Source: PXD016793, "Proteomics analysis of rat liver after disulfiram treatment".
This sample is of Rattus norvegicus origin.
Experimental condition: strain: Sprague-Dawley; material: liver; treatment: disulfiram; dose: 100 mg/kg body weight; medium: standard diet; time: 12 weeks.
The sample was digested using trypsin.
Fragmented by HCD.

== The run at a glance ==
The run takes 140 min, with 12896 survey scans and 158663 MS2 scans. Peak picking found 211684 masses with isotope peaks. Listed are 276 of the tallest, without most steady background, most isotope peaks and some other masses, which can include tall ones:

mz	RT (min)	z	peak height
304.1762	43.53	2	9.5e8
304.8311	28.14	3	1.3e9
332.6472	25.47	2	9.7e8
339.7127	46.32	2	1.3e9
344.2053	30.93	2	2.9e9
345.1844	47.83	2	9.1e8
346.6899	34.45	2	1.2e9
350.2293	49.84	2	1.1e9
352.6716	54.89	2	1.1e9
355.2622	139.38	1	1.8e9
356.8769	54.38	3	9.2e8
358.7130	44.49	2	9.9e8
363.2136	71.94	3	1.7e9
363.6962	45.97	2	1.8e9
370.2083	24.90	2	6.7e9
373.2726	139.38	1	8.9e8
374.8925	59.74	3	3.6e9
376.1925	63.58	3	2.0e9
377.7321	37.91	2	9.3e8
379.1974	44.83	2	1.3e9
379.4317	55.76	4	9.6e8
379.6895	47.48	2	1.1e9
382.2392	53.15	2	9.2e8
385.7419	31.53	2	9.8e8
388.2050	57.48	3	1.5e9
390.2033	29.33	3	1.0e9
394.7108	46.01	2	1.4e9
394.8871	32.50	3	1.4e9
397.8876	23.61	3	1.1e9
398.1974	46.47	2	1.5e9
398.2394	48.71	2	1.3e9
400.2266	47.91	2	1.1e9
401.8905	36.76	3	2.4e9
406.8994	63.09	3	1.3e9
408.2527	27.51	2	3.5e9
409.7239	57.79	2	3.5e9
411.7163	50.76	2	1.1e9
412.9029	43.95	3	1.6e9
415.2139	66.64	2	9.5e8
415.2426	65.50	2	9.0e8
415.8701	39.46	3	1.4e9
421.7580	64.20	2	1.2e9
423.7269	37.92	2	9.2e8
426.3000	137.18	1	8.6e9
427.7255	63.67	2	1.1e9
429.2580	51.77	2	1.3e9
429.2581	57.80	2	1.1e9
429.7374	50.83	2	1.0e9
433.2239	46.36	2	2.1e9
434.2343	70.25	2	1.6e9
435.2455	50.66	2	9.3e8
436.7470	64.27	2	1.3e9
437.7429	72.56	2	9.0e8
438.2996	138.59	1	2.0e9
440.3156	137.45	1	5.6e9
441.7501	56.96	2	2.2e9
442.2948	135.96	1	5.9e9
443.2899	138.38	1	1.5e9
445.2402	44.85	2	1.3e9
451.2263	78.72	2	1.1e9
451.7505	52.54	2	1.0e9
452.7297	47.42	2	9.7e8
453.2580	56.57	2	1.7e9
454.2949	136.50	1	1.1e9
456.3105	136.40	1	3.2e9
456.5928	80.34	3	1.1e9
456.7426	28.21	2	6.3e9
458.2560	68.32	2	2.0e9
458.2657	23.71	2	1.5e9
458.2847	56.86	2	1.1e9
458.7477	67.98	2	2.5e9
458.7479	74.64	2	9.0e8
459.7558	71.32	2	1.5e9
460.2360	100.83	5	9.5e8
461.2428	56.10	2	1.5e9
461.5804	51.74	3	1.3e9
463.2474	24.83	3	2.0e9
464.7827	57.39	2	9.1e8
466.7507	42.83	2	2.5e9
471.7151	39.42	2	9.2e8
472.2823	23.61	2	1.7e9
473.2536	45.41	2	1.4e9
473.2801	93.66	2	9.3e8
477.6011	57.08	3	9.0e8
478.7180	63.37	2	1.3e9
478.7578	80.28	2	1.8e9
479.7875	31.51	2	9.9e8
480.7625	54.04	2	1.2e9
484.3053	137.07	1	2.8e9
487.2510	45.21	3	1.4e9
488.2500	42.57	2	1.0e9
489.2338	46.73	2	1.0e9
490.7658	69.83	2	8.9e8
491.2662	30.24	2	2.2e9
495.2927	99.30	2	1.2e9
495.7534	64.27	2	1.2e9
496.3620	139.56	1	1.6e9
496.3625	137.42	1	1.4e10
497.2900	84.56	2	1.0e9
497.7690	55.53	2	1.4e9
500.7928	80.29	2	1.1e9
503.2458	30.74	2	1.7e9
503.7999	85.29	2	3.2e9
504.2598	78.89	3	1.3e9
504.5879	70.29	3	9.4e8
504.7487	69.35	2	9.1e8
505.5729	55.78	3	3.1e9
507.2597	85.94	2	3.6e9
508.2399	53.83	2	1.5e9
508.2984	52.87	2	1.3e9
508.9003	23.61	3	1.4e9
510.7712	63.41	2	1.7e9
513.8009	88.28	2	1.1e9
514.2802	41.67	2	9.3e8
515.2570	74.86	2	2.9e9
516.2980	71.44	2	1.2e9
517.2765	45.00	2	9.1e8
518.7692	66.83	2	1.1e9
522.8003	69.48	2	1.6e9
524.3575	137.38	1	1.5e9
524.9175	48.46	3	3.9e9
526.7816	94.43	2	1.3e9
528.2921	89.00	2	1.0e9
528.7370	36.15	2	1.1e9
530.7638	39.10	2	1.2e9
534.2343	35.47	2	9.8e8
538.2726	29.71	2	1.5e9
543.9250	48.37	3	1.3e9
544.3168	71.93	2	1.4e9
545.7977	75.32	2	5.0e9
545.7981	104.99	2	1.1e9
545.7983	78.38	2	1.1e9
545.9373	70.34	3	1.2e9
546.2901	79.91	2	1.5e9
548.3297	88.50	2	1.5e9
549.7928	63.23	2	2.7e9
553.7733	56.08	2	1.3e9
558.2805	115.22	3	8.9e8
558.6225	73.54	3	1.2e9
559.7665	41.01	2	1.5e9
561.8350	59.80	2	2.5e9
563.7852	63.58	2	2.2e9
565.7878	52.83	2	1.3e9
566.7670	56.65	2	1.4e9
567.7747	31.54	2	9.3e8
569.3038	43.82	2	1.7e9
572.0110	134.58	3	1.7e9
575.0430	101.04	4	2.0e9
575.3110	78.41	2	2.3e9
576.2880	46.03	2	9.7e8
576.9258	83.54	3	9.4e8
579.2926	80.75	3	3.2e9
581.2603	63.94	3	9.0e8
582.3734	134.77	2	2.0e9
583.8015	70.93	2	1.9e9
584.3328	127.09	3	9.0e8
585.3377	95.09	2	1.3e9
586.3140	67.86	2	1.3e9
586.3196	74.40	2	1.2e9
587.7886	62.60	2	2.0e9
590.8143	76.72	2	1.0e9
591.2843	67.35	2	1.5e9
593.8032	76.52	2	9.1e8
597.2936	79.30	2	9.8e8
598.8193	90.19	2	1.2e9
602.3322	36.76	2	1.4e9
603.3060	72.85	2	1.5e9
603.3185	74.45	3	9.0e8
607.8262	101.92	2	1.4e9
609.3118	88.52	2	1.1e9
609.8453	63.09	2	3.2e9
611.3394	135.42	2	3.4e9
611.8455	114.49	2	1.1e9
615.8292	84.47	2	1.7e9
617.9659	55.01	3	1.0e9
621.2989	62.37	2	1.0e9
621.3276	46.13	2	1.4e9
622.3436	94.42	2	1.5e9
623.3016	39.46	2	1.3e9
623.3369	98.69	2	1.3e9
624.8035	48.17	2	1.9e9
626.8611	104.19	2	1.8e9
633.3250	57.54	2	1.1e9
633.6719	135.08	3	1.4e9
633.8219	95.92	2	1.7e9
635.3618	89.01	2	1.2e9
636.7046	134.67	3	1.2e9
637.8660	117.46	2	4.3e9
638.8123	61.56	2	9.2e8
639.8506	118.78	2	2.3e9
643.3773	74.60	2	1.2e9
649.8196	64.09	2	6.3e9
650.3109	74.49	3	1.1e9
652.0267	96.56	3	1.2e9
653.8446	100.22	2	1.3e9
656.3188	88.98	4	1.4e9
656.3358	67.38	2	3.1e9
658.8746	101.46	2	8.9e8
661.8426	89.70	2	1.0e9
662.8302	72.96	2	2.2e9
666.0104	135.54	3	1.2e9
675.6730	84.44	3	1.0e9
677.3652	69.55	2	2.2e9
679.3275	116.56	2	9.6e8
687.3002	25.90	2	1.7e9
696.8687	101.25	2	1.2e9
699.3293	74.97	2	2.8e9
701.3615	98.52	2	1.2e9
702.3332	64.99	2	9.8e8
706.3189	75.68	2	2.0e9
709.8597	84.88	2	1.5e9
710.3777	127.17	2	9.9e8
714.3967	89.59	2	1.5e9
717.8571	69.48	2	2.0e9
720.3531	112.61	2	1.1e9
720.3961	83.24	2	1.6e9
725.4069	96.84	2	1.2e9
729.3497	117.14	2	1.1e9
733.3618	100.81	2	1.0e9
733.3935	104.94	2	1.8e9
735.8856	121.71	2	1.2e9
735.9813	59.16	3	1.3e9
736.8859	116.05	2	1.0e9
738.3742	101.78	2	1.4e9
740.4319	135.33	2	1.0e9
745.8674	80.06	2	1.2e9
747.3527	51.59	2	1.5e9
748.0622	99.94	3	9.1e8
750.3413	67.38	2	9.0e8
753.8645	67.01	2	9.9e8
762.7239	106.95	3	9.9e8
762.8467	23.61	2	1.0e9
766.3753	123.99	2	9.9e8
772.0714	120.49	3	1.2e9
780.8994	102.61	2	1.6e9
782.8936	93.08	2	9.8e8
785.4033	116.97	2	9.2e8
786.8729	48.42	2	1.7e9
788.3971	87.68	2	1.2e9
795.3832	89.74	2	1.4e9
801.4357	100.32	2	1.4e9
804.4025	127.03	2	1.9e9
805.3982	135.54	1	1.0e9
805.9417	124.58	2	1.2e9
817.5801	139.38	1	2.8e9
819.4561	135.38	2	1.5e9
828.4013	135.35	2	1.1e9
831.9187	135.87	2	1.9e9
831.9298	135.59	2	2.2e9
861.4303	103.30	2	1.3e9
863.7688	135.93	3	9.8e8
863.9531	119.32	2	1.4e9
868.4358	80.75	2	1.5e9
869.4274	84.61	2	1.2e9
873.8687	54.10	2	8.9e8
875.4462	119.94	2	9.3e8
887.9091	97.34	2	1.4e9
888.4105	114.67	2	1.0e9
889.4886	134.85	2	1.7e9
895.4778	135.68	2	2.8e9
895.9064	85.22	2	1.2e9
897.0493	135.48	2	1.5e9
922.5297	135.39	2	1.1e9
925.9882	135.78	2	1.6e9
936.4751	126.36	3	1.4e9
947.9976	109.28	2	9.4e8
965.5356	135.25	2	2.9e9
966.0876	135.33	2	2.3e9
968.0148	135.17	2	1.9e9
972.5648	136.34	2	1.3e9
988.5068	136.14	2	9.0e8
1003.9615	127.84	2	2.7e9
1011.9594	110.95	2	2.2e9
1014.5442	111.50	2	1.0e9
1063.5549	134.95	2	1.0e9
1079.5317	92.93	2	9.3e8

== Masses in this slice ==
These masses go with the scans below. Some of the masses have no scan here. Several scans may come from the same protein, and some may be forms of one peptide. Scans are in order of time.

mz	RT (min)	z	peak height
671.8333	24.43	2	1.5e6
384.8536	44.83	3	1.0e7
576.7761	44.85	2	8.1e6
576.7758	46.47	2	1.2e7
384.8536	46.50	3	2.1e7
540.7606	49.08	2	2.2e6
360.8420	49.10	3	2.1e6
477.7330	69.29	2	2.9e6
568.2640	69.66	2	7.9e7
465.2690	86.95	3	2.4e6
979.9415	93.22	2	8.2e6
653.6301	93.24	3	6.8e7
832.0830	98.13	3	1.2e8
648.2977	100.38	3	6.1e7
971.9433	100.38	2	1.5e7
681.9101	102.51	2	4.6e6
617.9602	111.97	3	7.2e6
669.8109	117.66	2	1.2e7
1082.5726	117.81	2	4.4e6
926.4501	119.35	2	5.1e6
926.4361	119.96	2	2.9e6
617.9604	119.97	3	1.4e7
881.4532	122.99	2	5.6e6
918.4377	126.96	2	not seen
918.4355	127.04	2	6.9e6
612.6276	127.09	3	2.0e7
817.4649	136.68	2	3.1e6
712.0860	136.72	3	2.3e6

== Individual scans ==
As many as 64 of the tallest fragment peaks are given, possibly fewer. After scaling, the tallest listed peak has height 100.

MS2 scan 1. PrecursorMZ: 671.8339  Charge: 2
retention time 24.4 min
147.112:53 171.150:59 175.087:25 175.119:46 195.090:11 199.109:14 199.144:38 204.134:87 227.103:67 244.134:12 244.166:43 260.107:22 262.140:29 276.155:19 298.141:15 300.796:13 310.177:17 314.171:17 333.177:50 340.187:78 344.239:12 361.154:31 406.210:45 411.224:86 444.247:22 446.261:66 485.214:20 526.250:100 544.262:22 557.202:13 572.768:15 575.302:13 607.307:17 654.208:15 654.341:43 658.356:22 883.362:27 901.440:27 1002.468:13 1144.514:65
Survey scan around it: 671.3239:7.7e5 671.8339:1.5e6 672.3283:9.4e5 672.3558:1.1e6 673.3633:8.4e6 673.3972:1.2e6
Identified fragments: 147.112 is y1 +K | 276.155 is y2 +E | 658.356 is y5 +PRE | 901.440 is y7 +EN | 1144.514 is y9 +DQ | 572.768 is y9++ | 199.144 is b2 +VV | 314.171 is b3 +D | 544.262 is y4-NH3 | 171.150 is a2
Peptide: VVDQENPREEK [0.99]
Protein: Vacuolar protein sorting 13 homolog A (Vps13a, A0A8I5ZVN0)

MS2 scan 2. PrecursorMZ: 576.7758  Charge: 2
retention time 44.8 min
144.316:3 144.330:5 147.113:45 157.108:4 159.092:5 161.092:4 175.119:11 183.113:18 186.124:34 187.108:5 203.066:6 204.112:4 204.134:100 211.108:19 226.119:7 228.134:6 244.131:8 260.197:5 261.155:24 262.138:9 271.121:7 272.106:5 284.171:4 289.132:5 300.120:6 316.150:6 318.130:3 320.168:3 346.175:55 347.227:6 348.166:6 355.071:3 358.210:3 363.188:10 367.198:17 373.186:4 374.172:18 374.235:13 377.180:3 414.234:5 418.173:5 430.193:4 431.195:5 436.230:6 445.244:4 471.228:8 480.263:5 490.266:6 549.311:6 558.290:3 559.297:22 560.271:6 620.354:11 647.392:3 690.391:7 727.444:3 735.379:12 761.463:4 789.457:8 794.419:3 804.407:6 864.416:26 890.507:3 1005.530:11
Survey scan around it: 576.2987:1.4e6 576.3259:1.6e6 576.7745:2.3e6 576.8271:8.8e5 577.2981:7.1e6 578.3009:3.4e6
Identified fragments: 175.119 is y1 +R | 436.230 is y3 +FN | 549.311 is y4 +I | 620.354 is y5 +A | 735.379 is y6 +D | 864.416 is y7 +E | 289.132 is b2 +C[+57.0215]K | 418.173 is b3 +E | 157.108 is y1-H2O | 271.121 is b2-H2O | 272.106 is b2-NH3
Peptide: C[+57.0215]KEDAIFNR [0.90]
Protein: Sulfotransferase 1E1 (Sult1e1, P52844)
Likely interfering peptide: RPPEPLVTDK [z=2] - 147.113 is y1 | 262.138 is y2 | 363.188 is y3 | 690.391 is b6 | 789.457 is b7 | 890.507 is b8 | 1005.530 is b9

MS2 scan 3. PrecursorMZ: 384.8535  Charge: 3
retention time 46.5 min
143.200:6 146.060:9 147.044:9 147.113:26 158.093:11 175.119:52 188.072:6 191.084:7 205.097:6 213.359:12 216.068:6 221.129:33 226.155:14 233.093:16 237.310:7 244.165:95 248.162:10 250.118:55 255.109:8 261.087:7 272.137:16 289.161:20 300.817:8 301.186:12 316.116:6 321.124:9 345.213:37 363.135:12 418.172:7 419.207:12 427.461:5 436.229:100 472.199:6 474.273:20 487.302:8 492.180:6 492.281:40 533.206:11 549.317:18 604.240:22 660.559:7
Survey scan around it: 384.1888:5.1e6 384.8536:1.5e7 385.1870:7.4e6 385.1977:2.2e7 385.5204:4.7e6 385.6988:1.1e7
Same neutral mass as scan 2, at another charge, but 2 min later. The peaks in common include scan 2's b3, y1, y3 and y4.
Identified fragments: 175.119 is y1 +R | 289.161 is y2 +N | 436.229 is y3 +F | 549.317 is y4 +I | 418.172 is b3 +C[+57.0215]KE | 533.206 is b4 +D | 604.240 is b5 +A | 158.093 is y1-NH3 | 272.137 is y2-NH3 | 419.207 is y3-NH3 | 316.116 is internal-EDA
Peptide: C[+57.0215]KEDAIFNR [0.99]
Protein: Sulfotransferase 1E1 (Sult1e1, P52844)

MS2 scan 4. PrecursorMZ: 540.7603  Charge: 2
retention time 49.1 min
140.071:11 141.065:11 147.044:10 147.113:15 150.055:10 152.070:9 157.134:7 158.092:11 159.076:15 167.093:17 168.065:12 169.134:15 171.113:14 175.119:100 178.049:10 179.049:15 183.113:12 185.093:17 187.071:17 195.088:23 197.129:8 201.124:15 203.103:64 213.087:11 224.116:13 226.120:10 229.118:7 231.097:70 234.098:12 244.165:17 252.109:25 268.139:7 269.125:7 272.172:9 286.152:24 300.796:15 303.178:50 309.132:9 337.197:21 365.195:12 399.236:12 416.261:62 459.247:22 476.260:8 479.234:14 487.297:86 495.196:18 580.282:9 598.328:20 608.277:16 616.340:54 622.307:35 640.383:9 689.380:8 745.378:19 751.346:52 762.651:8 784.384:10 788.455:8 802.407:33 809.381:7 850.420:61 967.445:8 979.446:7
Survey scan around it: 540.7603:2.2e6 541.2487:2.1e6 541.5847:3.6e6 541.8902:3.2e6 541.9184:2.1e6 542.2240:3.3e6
Identified fragments: 175.119 is y1 +R | 459.247 is y3 +FH | 622.307 is y4 +Y | 751.346 is y5 +E | 850.420 is y6 +V | 979.446 is y7 +E | 231.097 is b2 +TE | 158.092 is y1-NH3 | 213.087 is b2-H2O | 203.103 is a2
Peptide: TEVEYFHR [0.99]
Protein: Vacuolar protein sorting 13 homolog A (Vps13a, A0A8I5ZVN0)

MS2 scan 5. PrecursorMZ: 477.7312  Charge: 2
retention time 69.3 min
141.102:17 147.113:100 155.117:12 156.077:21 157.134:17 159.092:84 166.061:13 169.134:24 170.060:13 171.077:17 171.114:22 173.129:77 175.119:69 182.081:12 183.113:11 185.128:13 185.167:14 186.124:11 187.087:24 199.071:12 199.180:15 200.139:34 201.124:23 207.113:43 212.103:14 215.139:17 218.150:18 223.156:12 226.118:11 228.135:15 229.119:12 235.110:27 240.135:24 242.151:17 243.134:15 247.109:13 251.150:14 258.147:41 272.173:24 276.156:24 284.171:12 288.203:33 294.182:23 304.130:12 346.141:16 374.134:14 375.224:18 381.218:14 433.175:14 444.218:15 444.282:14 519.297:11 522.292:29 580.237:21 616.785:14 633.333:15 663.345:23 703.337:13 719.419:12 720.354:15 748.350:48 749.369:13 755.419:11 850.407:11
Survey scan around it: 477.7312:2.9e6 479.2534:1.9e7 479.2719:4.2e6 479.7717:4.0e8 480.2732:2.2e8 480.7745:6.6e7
Identified fragments: 147.113 is y1 +K | 276.156 is y2 +E | 375.224 is y3 +V | 522.292 is y4 +F | 633.333 is y5 +E[-18.0106] | 720.354 is y6 +S | 235.110 is b2 +SF | 433.175 is b4 +SE[-18.0106] | 580.237 is b5 +F | 258.147 is y2-H2O | 703.337 is y6-NH3 | 850.407 is y7-NH3 | 304.130 is b3-H2O | 207.113 is a2 | 346.141 is internal-FSE[-18.0106]
Peptide: SFSE[-18.0106]FVEK [0.70]; else SFS[-18.0106]EFVEK [0.20]
Too few site-determining ions to place the modification firmly.
Protein: Sulfotransferase 1E1 (Sult1e1, P52844)

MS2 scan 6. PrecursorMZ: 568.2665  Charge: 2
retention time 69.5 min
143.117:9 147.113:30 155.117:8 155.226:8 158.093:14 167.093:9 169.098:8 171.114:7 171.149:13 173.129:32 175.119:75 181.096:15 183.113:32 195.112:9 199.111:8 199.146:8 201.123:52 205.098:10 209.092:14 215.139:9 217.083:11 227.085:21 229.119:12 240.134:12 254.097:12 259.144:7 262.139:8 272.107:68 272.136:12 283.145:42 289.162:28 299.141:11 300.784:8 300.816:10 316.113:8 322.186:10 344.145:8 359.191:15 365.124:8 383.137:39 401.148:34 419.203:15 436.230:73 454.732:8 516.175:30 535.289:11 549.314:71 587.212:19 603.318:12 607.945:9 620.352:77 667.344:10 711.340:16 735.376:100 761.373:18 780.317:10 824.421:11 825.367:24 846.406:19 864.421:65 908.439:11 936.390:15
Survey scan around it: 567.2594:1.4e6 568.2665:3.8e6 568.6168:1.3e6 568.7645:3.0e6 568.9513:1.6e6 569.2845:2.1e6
Against scan 2, this peptide measures about 17.02 Da lighter. Recurring here: scan 2's y1, y3, y4, y5, y6 and y7. Moved by the same mass: that scan's b2 to 272.107, b3 to 401.148.
Identified fragments: 175.119 is y1 +R | 289.162 is y2 +N | 436.230 is y3 +F | 549.314 is y4 +I | 620.352 is y5 +A | 735.376 is y6 +D | 864.421 is y7 +E | 272.107 is b2 +C[+39.9949]K | 401.148 is b3 +E | 516.175 is b4 +D | 587.212 is b5 +A | 158.093 is y1-NH3 | 272.136 is y2-NH3 | 419.203 is y3-NH3 | 359.191 is y6-H2O++ | 846.406 is y7-H2O | 254.097 is b2-H2O | 383.137 is b3-H2O | 316.113 is internal-EDA
Peptide: C[+39.9949]KEDAIFNR [0.75]
Protein: Sulfotransferase 1E1 (Sult1e1, P52844), if the peptide is right

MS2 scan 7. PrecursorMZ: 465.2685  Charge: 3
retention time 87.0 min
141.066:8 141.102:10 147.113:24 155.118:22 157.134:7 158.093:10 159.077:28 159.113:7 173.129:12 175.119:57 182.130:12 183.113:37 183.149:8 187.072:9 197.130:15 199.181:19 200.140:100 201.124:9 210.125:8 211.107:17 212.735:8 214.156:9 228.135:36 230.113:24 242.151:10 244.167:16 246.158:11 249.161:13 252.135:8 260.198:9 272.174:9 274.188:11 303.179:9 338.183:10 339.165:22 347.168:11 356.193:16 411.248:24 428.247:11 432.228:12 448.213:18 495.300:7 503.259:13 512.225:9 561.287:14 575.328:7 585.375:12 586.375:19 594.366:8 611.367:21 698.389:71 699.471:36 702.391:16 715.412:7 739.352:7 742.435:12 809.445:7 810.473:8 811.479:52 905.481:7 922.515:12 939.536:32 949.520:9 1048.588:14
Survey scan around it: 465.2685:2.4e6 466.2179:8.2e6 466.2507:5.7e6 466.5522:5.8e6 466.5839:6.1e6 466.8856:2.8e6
Identified fragments: 175.119 is y1 +R | 274.188 is y2 +V | 411.248 is y3 +H | 611.367 is y5 +SI | 698.389 is y6 +S | 811.479 is y7 +I | 939.536 is y8 +Q | 228.135 is b2 +NL | 356.193 is b3 +Q | 158.093 is y1-NH3 | 922.515 is y8-NH3 | 575.328 is y10-NH3++ | 210.125 is b2-H2O | 211.107 is b2-NH3 | 338.183 is b3-H2O | 339.165 is b3-NH3 | 200.140 is a2 | 173.129 is internal-IS-CO | 183.113 is internal-IS-H2O | 201.124 is internal-IS | 214.156 is internal-LQ-CO | 242.151 is internal-LQ
Peptide: NLQVQISSIHVR [0.99]
Protein: Vacuolar protein sorting 13 homolog A (Vps13a, A0A8I5ZVN0)

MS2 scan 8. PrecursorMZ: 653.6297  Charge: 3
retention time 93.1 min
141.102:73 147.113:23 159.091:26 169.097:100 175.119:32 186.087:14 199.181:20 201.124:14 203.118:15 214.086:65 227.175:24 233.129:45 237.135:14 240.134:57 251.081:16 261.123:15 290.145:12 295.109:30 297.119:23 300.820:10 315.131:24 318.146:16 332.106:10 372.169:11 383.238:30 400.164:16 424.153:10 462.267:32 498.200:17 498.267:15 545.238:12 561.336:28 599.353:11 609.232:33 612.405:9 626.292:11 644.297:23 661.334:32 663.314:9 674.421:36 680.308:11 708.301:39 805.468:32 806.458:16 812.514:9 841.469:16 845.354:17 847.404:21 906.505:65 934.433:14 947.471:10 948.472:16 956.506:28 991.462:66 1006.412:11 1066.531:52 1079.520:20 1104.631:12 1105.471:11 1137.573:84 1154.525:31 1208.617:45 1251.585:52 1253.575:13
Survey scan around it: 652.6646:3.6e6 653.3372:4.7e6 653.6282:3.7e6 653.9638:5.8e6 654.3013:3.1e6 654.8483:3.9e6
Identified fragments: 147.113 is y1 +K | 383.238 is y3 +HV | 498.267 is y4 +D | 661.334 is y5 +Y | 847.404 is y6 +W | 934.433 is y7 +S | 991.462 is y8 +G | 1154.525 is y9 +Y | 1251.585 is y10 +P | 626.292 is y10++ | 295.109 is b2 +FM[+15.9949] | 424.153 is b3 +E | 609.232 is b5 +GQ | 708.301 is b6 +V | 644.297 is y5-NH3 | 545.238 is b5-CH4SO | 680.308 is a6 | 297.119 is internal-EGQ-H2O | 315.131 is internal-EGQ | 318.146 is internal-PYG | 159.091 is imm. W
Peptide: FM[+15.9949]EGQVPYGSWYDHVK [0.99]
Protein: Sulfotransferase 1E1 (Sult1e1, P52844)

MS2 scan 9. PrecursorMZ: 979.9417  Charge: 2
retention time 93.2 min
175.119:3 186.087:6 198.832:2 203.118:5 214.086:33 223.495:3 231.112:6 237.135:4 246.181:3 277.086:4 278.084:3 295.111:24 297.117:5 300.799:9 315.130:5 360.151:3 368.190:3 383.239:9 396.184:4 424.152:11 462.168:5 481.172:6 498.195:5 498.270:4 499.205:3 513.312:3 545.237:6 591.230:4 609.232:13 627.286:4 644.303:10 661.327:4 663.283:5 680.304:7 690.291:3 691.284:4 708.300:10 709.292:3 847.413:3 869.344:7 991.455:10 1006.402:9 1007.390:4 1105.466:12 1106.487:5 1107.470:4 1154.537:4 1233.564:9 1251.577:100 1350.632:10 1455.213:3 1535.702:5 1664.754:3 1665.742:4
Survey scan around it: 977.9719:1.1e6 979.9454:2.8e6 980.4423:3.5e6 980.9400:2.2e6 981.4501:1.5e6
Same neutral mass as scan 8, in a different charge state and at about the same time. The peaks in common include scan 8's b6, y3, y4, y5, y6, y8, y9 and y10.
Identified fragments: 246.181 is y2 +VK | 383.239 is y3 +H | 498.270 is y4 +D | 661.327 is y5 +Y | 847.413 is y6 +W | 991.455 is y8 +GS | 1154.537 is y9 +Y | 1251.577 is y10 +P | 1350.632 is y11 +V | 1535.702 is y13 +GQ | 1664.754 is y14 +E | 295.111 is b2 +FM[+15.9949] | 424.152 is b3 +E | 481.172 is b4 +G | 609.232 is b5 +Q | 708.300 is b6 +V | 644.303 is y5-NH3 | 1233.564 is y10-H2O | 231.112 is b2-CH4SO | 360.151 is b3-CH4SO | 545.237 is b5-CH4SO | 591.230 is b5-H2O | 690.291 is b6-H2O | 691.284 is b6-NH3 | 680.304 is a6 | 186.087 is internal-GQ | 237.135 is internal-HV | 277.086 is internal-M[+15.9949]E | 297.117 is internal-EGQ-H2O | 315.130 is internal-EGQ
Peptide: FM[+15.9949]EGQVPYGSWYDHVK [0.99]
Protein: Sulfotransferase 1E1 (Sult1e1, P52844)

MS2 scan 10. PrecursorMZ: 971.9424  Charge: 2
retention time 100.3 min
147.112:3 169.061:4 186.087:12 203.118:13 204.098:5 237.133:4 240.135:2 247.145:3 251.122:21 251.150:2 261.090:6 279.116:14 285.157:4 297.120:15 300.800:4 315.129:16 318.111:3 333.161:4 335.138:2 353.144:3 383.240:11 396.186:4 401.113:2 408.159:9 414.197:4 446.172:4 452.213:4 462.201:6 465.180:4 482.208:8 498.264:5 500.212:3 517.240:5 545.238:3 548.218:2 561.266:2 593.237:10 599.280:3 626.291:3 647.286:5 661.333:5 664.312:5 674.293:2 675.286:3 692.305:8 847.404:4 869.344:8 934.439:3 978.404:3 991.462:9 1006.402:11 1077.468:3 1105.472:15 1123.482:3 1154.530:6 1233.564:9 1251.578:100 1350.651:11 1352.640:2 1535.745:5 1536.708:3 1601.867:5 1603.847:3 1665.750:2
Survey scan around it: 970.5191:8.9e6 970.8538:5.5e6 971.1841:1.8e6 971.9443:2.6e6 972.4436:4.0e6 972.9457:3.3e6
Compared with scan 8, this peptide measures about 16.00 Da lighter. The peaks in common include that scan's y4, y5, y6, y7, y8, y9, y10 and y10++. Moved by the same mass: that scan's b2 to 279.116, b3 to 408.159, b5 to 593.237, b6 to 692.305.
Identified fragments: 147.112 is y1 +K | 383.240 is y3 +HV | 498.264 is y4 +D | 661.333 is y5 +Y | 847.404 is y6 +W | 934.439 is y7 +S | 991.462 is y8 +G | 1154.530 is y9 +Y | 1251.578 is y10 +P | 626.291 is y10++ | 1350.651 is y11 +V | 279.116 is b2 +FM | 408.159 is b3 +E | 465.180 is b4 +G | 593.237 is b5 +Q | 692.305 is b6 +V | 1233.564 is y10-H2O | 674.293 is b6-H2O | 675.286 is b6-NH3 | 251.122 is a2 | 664.312 is a6 | 186.087 is internal-GQ | 237.133 is internal-HV | 261.090 is internal-ME | 285.157 is internal-GQV | 297.120 is internal-EGQ-H2O | 315.129 is internal-EGQ | 318.111 is internal-MEG | 414.197 is internal-EGQV | 446.172 is internal-MEGQ
Peptide: FMEGQVPYGSWYDHVK [0.99]
Protein: Sulfotransferase 1E1 (Sult1e1, P52844)

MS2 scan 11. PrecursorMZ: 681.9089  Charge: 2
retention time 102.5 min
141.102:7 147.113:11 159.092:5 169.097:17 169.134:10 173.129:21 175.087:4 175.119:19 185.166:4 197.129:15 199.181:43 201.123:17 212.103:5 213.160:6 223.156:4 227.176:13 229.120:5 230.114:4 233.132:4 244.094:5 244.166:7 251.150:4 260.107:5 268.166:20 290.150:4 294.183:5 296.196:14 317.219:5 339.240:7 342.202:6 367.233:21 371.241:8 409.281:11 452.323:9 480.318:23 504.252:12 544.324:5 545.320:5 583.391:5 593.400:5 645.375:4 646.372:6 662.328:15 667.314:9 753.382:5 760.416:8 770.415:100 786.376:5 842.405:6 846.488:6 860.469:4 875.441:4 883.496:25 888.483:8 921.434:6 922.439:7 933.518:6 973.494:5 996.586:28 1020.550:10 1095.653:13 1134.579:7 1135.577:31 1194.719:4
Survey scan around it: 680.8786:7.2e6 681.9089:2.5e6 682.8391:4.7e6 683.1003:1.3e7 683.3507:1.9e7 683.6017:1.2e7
Identified fragments: 175.119 is y1 +R | 770.415 is y7 | 883.496 is y8 +I | 996.586 is y9 +L | 1095.653 is y10 +V | 1194.719 is y11 +V | 169.097 is b2 +AP | 268.166 is b3 +V | 367.233 is b4 +V | 480.318 is b5 +L | 593.400 is b6 +I | 753.382 is y7-NH3 | 141.102 is a2 | 339.240 is a4 | 452.323 is a5 | 296.196 is internal-PVV | 409.281 is internal-PVVL
Peptide: APVVLIPQSPVSR [0.99]
Protein: Vacuolar protein sorting 13 homolog A (Vps13a, A0A8I5ZVN0)
Likely interfering peptide: LLDSSTVTHLFK [z=2] - 147.113 is y1 | 227.176 is b2 | 294.183 is y2 | 342.202 is b3 | 544.324 is y4 | 645.375 is y5 | 1134.579 is y10

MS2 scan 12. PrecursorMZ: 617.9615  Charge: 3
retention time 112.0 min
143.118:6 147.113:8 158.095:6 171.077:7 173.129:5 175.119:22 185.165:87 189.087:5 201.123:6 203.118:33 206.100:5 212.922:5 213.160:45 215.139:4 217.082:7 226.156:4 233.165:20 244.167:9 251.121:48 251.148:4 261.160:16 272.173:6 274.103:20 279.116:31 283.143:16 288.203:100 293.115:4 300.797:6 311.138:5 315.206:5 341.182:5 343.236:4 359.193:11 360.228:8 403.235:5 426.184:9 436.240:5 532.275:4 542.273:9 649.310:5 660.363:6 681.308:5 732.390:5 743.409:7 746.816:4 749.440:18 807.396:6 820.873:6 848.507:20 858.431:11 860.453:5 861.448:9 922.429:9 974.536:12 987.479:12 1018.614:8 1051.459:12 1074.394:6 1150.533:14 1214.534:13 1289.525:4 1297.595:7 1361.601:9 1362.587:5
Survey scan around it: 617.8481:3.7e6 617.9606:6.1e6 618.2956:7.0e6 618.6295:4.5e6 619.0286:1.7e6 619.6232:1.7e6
Identified fragments: 175.119 is y1 +R | 288.203 is y2 +I | 403.235 is y3 +D | 532.275 is y4 +E | 660.363 is y5 +K | 807.396 is y6 +M[+15.9949] | 922.429 is y7 +D | 1051.459 is y8 +E | 1214.534 is y9 +Y | 1361.601 is y10 +F | 681.308 is y10++ | 746.816 is y11++ +M | 213.160 is b2 +VL | 360.228 is b3 +F | 158.095 is y1-NH3 | 858.431 is y7-CH4SO | 987.479 is y8-CH4SO | 1150.533 is y9-CH4SO | 1297.595 is y10-CH4SO | 649.310 is y10-CH4SO++ | 185.165 is a2 | 233.165 is internal-LF-CO | 251.121 is internal-FM-CO | 261.160 is internal-LF | 279.116 is internal-FM | 283.143 is internal-FY-CO | 293.115 is internal-YE | 311.138 is internal-FY | 426.184 is internal-FMF
Peptide: VLFMFYEDM[+15.9949]KEDIR [0.99]
Protein: Sulfotransferase 1E1 (Sult1e1, P52844)
Likely interfering peptide: TDGLVSLLTTSK [z=2] - 147.113 is y1 | 217.082 is b2 | 274.103 is b3 | 436.240 is y4 | 749.440 is y7 | 848.507 is y8 | 1018.614 is y10

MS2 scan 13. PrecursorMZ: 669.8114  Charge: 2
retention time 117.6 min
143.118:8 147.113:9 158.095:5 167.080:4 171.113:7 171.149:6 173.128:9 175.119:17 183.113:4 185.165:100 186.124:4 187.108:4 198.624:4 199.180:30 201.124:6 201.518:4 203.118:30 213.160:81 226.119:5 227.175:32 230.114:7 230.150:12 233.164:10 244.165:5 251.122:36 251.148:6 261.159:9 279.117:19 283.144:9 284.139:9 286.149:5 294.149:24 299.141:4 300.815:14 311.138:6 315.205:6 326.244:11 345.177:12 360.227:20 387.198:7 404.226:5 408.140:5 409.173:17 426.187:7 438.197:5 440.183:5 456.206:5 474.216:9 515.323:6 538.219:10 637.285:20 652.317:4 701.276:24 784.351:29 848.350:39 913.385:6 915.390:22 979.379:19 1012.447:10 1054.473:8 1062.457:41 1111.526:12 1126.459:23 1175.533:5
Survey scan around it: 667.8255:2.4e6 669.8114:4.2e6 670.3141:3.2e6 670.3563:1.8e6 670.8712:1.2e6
Relative to scan 12, this peptide measures about 513.25 Da lighter. Recurring here: that scan's b2 and b3. Shifted by that mass: that scan's y5 to 147.113 (y1 here), y6 to 294.149 (y2 here), y7 to 409.173 (y3 here), y9 to 701.276 (y5 here), y10 to 848.350 (y6 here).
Identified fragments: 147.113 is y1 +K | 294.149 is y2 +M[+15.9949] | 409.173 is y3 +D | 538.219 is y4 +E | 701.276 is y5 +Y | 848.350 is y6 +F | 979.379 is y7 +M | 1126.459 is y8 +F | 213.160 is b2 +VL | 360.227 is b3 +F | 230.150 is y2-CH4SO | 345.177 is y3-CH4SO | 474.216 is y4-CH4SO | 637.285 is y5-CH4SO | 784.351 is y6-CH4SO | 915.390 is y7-CH4SO | 1062.457 is y8-CH4SO | 185.165 is a2 | 408.140 is internal-YED | 426.187 is internal-FMF | 440.183 is internal-FYE
Peptide: VLFMFYEDM[+15.9949]K [0.99]
Protein: Sulfotransferase 1E1 (Sult1e1, P52844)

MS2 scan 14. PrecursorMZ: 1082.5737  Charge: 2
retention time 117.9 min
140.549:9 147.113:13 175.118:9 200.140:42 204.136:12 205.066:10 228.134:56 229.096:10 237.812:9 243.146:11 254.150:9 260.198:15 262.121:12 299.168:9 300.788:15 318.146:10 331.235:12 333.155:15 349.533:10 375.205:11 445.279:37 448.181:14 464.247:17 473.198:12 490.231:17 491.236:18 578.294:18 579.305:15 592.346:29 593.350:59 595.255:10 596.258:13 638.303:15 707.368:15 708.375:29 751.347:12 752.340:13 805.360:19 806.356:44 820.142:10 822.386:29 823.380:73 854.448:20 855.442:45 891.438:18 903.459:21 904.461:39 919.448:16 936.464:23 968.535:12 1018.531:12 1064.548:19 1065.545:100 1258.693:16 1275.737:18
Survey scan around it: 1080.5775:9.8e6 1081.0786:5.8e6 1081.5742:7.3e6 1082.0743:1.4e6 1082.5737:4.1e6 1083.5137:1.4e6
Identified fragments: no assignments
Peptide: no reliable match

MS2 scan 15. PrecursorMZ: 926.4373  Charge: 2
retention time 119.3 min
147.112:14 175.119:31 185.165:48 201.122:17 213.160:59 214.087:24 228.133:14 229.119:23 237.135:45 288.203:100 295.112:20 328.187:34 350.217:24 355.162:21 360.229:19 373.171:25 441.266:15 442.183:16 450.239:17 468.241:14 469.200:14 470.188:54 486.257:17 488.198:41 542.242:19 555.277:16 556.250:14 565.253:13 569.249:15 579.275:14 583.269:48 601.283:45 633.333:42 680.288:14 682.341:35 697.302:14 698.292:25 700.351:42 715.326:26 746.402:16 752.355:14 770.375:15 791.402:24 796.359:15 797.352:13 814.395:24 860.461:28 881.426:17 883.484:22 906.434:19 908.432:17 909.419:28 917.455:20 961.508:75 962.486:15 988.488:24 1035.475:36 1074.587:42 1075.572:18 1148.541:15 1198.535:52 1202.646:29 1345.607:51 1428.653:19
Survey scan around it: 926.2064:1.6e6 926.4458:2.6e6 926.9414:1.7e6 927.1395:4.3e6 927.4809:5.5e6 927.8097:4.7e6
The same neutral mass as scan 12, at another charge, but 7 min later. A modification may sit on another residue here, which would move the fragments between the two sites. The peaks in common include that scan's b2, b3, y1 and y2.
Identified fragments: 175.119 is y1 +R | 288.203 is y2 +I | 791.402 is y6 | 906.434 is y7 +D | 1035.475 is y8 +E | 1198.535 is y9 +Y | 1345.607 is y10 +F | 213.160 is b2 +VL | 360.229 is b3 +F | 1428.653 is y11-CH4SO | 185.165 is a2 | 355.162 is internal-KED-H2O | 373.171 is internal-KED | 486.257 is internal-KEDI
Peptide: VLFM[+15.9949]FYEDMKEDIR [0.99]
Protein: Sulfotransferase 1E1 (Sult1e1, P52844)

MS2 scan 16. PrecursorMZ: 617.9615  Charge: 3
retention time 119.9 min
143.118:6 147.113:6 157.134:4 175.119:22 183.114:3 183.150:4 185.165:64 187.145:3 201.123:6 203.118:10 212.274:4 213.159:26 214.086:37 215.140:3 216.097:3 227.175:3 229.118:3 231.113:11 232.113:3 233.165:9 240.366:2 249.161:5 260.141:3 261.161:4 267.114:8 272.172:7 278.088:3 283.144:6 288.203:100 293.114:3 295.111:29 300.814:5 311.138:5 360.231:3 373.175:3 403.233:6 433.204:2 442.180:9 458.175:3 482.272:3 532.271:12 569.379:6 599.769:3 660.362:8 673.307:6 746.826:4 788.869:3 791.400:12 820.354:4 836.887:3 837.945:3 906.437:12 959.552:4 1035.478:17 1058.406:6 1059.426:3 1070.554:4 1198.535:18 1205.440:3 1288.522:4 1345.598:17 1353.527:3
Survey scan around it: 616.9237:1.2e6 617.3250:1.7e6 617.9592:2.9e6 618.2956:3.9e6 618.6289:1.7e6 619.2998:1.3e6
Same precursor as scan 12, but 8 min later. A modification may sit on another residue here, which would move the fragments between the two sites. Shared peaks include scan 12's b2, b3, y1, y2, y3, y4, y5 and y11++.
Identified fragments: 175.119 is y1 +R | 288.203 is y2 +I | 403.233 is y3 +D | 532.271 is y4 +E | 660.362 is y5 +K | 791.400 is y6 +M | 906.437 is y7 +D | 1035.478 is y8 +E | 1198.535 is y9 +Y | 599.769 is y9++ | 1345.598 is y10 +F | 673.307 is y10++ | 746.826 is y11++ +M[+15.9949] | 820.354 is y12++ +F | 213.159 is b2 +VL | 360.231 is b3 +F | 185.165 is a2 | 201.123 is internal-DI-CO | 229.118 is internal-DI | 233.165 is internal-LF-CO | 260.141 is internal-MK | 261.161 is internal-LF | 267.114 is internal-FM[+15.9949]-CO | 283.144 is internal-FY-CO | 293.114 is internal-YE | 295.111 is internal-FM[+15.9949] | 311.138 is internal-FY | 442.180 is internal-FM[+15.9949]F | 458.175 is internal-M[+15.9949]FY
Peptide: VLFM[+15.9949]FYEDMKEDIR [0.99]
Protein: Sulfotransferase 1E1 (Sult1e1, P52844)

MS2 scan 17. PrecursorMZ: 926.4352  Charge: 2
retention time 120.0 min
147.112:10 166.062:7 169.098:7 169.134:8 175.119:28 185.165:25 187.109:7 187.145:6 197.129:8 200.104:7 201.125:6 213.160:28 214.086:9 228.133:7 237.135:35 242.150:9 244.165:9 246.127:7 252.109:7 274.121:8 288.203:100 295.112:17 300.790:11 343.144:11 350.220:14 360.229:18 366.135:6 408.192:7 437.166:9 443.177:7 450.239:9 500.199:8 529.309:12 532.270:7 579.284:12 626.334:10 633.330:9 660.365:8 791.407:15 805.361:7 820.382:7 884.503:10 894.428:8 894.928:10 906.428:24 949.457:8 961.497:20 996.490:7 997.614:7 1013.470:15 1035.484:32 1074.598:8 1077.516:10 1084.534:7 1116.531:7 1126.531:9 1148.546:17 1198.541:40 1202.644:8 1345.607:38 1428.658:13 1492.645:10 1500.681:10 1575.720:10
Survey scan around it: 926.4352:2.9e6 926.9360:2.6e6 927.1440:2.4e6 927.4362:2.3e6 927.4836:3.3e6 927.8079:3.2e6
The same precursor as scan 15. The peaks in common include that scan's b3, y1, y2, y6, y7, y8, y9 and y10.
Identified fragments: 175.119 is y1 +R | 288.203 is y2 +I | 532.270 is y4 +ED | 660.365 is y5 +K | 791.407 is y6 +M | 906.428 is y7 +D | 1035.484 is y8 +E | 1198.541 is y9 +Y | 1345.607 is y10 +F | 1492.645 is y11 +M[+15.9949] | 213.160 is b2 +VL | 360.229 is b3 +F | 1575.720 is y12-CH4SO | 1500.681 is b12-CH4SO | 185.165 is a2 | 295.112 is internal-FM[+15.9949] | 408.192 is internal-LFM[+15.9949]
Peptide: VLFM[+15.9949]FYEDMKEDIR [0.99]
Protein: Sulfotransferase 1E1 (Sult1e1, P52844)

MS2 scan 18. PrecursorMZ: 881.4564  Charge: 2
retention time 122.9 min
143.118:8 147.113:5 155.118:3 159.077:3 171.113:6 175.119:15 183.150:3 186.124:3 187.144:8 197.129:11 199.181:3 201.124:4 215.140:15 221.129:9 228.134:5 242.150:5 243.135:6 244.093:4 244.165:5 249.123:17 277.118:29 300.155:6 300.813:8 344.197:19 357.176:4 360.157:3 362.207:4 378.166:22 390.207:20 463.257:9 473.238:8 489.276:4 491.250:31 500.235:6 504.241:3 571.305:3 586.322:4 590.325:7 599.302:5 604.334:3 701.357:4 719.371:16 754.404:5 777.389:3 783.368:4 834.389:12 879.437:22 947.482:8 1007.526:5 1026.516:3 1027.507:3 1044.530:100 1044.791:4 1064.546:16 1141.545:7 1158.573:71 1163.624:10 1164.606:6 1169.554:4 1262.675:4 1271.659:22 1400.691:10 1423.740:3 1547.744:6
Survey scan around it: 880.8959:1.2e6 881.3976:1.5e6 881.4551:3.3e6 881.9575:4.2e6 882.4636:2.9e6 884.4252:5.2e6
Identified fragments: 175.119 is y1 +R | 390.207 is y3 +SQ | 489.276 is y4 +V | 590.325 is y5 +T | 719.371 is y6 +E | 834.389 is y7 +D | 947.482 is y8 +L | 1044.530 is y9 +P | 1158.573 is y10 +N | 1271.659 is y11 +I | 1400.691 is y12 +E | 215.140 is b2 +IT | 362.207 is b3 +F | 491.250 is b4 +E | 604.334 is b5 +I | 1027.507 is y9-NH3 | 1141.545 is y10-NH3 | 197.129 is b2-H2O | 344.197 is b3-H2O | 473.238 is b4-H2O | 586.322 is b5-H2O | 701.357 is b6-NH3 | 1026.516 is b9-NH3 | 187.144 is a2 | 463.257 is a4 | 201.124 is internal-TV | 221.129 is internal-TF-CO | 228.134 is internal-IN | 243.135 is internal-EI | 249.123 is internal-TF | 277.118 is internal-FE | 357.176 is internal-EIN | 360.157 is internal-TFE-H2O | 378.166 is internal-TFE
Peptide: ITFEINPLDETVSQR [0.99]
Protein: Vacuolar protein sorting 13 homolog A (Vps13a, A0A8I5ZVN0)

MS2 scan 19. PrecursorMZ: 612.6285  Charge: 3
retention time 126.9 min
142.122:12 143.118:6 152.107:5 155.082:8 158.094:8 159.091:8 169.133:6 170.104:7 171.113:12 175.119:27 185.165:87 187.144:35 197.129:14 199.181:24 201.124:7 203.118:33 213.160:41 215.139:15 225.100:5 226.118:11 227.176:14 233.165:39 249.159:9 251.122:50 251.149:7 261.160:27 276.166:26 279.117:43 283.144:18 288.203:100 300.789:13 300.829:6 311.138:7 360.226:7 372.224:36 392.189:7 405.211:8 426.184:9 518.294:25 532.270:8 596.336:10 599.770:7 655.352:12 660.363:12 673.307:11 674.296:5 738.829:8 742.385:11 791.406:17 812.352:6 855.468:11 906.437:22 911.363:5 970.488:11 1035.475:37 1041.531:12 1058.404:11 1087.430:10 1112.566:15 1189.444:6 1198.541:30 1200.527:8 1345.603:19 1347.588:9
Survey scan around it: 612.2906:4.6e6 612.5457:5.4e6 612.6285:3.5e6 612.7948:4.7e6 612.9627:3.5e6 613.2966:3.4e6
Relative to scan 17, the neutral mass is about 15.99 Da lighter. The peaks in common include that scan's y2, y4, y5, y6, y7, y8, y9 and y10.
Identified fragments: 175.119 is y1 +R | 288.203 is y2 +I | 532.270 is y4 +ED | 660.363 is y5 +K | 791.406 is y6 +M | 906.437 is y7 +D | 1035.475 is y8 +E | 1198.541 is y9 +Y | 599.770 is y9++ | 1345.603 is y10 +F | 673.307 is y10++ | 738.829 is y11++ +M | 812.352 is y12++ +F | 213.160 is b2 +VL | 360.226 is b3 +F | 158.094 is y1-NH3 | 185.165 is a2 | 426.184 is internal-FMF
Peptide: VLFMFYEDMKEDIR [0.99]
Protein: Sulfotransferase 1E1 (Sult1e1, P52844)

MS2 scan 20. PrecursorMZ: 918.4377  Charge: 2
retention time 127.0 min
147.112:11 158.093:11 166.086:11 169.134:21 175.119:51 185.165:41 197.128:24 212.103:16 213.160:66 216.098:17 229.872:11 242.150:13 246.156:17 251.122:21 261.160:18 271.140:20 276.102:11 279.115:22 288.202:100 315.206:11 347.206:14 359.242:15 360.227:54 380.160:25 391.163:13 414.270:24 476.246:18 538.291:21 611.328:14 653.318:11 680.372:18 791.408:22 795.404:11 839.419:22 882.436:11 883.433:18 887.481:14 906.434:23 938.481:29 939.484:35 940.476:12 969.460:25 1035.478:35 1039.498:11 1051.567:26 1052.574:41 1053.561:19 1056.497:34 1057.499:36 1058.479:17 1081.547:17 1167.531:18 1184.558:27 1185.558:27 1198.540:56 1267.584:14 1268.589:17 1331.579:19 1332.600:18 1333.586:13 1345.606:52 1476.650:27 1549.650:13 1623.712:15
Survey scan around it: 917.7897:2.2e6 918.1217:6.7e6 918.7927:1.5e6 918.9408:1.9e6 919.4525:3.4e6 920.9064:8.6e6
The same neutral mass as scan 19, in a different charge state and at about the same time. Shared peaks include that scan's b3, y1, y2, y6, y7, y8, y9 and y10.
Identified fragments: 175.119 is y1 +R | 288.202 is y2 +I | 791.408 is y6 | 906.434 is y7 +D | 1035.478 is y8 +E | 1198.540 is y9 +Y | 1345.606 is y10 +F | 1476.650 is y11 +M | 1623.712 is y12 +F | 213.160 is b2 +VL | 360.227 is b3 +F | 158.093 is y1-NH3 | 185.165 is a2
Peptide: VLFMFYEDMKEDIR [0.99]
Protein: Sulfotransferase 1E1 (Sult1e1, P52844)

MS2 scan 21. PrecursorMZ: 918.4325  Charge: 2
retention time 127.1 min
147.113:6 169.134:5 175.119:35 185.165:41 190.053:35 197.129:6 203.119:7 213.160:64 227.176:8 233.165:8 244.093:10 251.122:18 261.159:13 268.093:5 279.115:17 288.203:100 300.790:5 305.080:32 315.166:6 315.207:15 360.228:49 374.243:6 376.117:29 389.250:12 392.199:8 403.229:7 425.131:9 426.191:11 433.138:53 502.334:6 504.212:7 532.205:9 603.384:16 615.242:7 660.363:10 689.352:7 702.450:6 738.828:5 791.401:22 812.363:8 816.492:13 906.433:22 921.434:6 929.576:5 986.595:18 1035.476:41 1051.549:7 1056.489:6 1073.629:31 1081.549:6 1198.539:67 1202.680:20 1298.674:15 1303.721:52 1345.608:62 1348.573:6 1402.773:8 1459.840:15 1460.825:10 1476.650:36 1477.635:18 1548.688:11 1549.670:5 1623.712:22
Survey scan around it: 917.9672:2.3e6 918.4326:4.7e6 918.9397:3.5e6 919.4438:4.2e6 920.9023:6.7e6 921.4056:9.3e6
Same precursor as scan 20 and at about the same time. The peaks in common include scan 20's y2, y6, y7, y8, y9, y10, y11 and y12.
Identified fragments: 175.119 is y1 +R | 288.203 is y2 +I | 403.229 is y3 +D | 660.363 is y5 +KE | 791.401 is y6 +M | 906.433 is y7 +D | 1035.476 is y8 +E | 1198.539 is y9 +Y | 1345.608 is y10 +F | 1476.650 is y11 +M | 738.828 is y11++ | 1623.712 is y12 +F | 812.363 is y12++ | 213.160 is b2 +VL | 360.228 is b3 +F | 185.165 is a2 | 233.165 is internal-LF-CO | 251.122 is internal-FM-CO | 261.159 is internal-LF | 279.115 is internal-FM | 376.117 is internal-EDM | 392.199 is internal-LFM | 504.212 is internal-EDMK
Peptide: VLFMFYEDMKEDIR [0.90]
Protein: Sulfotransferase 1E1 (Sult1e1, P52844)

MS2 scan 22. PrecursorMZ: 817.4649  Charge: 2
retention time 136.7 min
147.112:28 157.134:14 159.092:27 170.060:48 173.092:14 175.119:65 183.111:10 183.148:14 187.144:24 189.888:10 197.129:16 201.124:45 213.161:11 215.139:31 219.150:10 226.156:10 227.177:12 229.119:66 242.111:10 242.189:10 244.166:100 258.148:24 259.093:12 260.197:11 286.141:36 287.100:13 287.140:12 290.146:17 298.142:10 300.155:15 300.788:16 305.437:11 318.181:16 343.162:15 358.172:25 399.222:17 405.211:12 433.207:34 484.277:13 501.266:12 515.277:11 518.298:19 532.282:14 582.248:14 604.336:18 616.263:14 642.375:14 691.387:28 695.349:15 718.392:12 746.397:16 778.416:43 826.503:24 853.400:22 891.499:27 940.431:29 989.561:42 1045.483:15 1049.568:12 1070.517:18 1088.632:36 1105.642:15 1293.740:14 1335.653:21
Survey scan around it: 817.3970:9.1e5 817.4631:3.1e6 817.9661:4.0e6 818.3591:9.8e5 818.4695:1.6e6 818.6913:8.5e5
Identified fragments: 147.112 is y1 +K | 244.166 is y2 +P | 642.375 is y6 | 826.503 is y8 +AL | 989.561 is y9 +Y | 1088.632 is y10 +V | 229.119 is b2 +LD | 399.222 is b4 +LG | 226.156 is y2-H2O | 201.124 is a2 | 286.141 is internal-DLG | 300.155 is internal-LAD | 318.181 is internal-LGF | 433.207 is internal-DLGF
Peptide: LDLGFVYALADLVPK [0.98]
Protein: Vacuolar protein sorting 13 homolog A (Vps13a, A0A8I5ZVN0)

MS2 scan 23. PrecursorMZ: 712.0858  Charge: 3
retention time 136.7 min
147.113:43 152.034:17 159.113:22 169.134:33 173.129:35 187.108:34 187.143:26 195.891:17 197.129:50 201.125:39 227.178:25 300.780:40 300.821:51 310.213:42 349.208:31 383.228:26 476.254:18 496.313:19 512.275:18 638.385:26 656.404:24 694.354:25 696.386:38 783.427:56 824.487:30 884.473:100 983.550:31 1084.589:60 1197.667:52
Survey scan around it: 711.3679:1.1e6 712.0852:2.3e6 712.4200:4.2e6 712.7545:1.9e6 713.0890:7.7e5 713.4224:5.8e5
Identified fragments: 147.113 is y1 +K | 349.208 is y3 +TT | 512.275 is y4 +Y | 696.386 is y6 +AL | 783.427 is y7 +S | 884.473 is y8 +T | 983.550 is y9 +V | 1084.589 is y10 +T | 1197.667 is y11 +I | 187.108 is b2 +VS | 383.228 is b4 +PV | 496.313 is b5 +I | 824.487 is b8 +INT | 159.113 is a2 | 169.134 is internal-PV-CO | 173.129 is internal-TV-CO | 197.129 is internal-PV | 201.125 is internal-TV | 310.213 is internal-PVI | 638.385 is internal-PVIINT
Peptide: VSPVIINTIITVTSALYTTK [0.99]
Protein: Vacuolar protein sorting 13 homolog A (Vps13a, A0A8I5ZVN0)

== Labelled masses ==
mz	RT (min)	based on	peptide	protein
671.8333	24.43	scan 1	VVDQENPREEK	Vps13a
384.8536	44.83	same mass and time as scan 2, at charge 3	C[+57.0215]KEDAIFNR	Sult1e1
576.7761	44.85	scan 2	C[+57.0215]KEDAIFNR	Sult1e1
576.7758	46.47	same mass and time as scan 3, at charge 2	C[+57.0215]KEDAIFNR	Sult1e1
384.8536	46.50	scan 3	C[+57.0215]KEDAIFNR	Sult1e1
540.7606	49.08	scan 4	TEVEYFHR	Vps13a
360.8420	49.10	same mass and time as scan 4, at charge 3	TEVEYFHR	Vps13a
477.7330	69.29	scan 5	SFSE[-18.0106]FVEK (site uncertain)	Sult1e1
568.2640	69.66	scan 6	C[+39.9949]KEDAIFNR (uncertain)	Sult1e1, if the peptide is right
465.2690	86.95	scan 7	NLQVQISSIHVR	Vps13a
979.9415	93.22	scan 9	FM[+15.9949]EGQVPYGSWYDHVK	Sult1e1
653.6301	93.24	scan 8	FM[+15.9949]EGQVPYGSWYDHVK	Sult1e1
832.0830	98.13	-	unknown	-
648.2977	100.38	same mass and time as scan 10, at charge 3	FMEGQVPYGSWYDHVK	Sult1e1
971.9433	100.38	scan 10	FMEGQVPYGSWYDHVK	Sult1e1
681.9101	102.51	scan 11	APVVLIPQSPVSR	Vps13a
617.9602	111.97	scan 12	VLFMFYEDM[+15.9949]KEDIR	Sult1e1
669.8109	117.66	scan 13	VLFMFYEDM[+15.9949]K	Sult1e1
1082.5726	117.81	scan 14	unknown	-
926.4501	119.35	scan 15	VLFM[+15.9949]FYEDMKEDIR	Sult1e1
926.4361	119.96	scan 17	VLFM[+15.9949]FYEDMKEDIR	Sult1e1
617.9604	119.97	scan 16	VLFM[+15.9949]FYEDMKEDIR	Sult1e1
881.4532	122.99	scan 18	ITFEINPLDETVSQR	Vps13a
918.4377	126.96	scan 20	VLFMFYEDMKEDIR	Sult1e1
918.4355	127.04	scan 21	VLFMFYEDMKEDIR	Sult1e1
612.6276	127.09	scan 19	VLFMFYEDMKEDIR	Sult1e1
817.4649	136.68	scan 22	LDLGFVYALADLVPK	Vps13a
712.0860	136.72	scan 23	VSPVIINTIITVTSALYTTK	Vps13a

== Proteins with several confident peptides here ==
- Scans 1, 4, 7, 11, 18, 22 and 23: 7 peptides of Vacuolar protein sorting 13 homolog A (Vps13a, A0A8I5ZVN0). These scans cover residues 125-135, 150-161, 565-579, 1211-1223, 1646-1665, 3130-3144 and 3151-3158 of its 3456 residues.
- Scans 2, 3, 5, 8, 9, 10, 12, 13, 15, 16, 17, 19, 20 and 21: 5 peptides of Sulfotransferase 1E1 (Sult1e1, P52844). These scans cover residues 70-78, 154-177 and 188-201 of its 295 residues. Scan 6 may belong here too.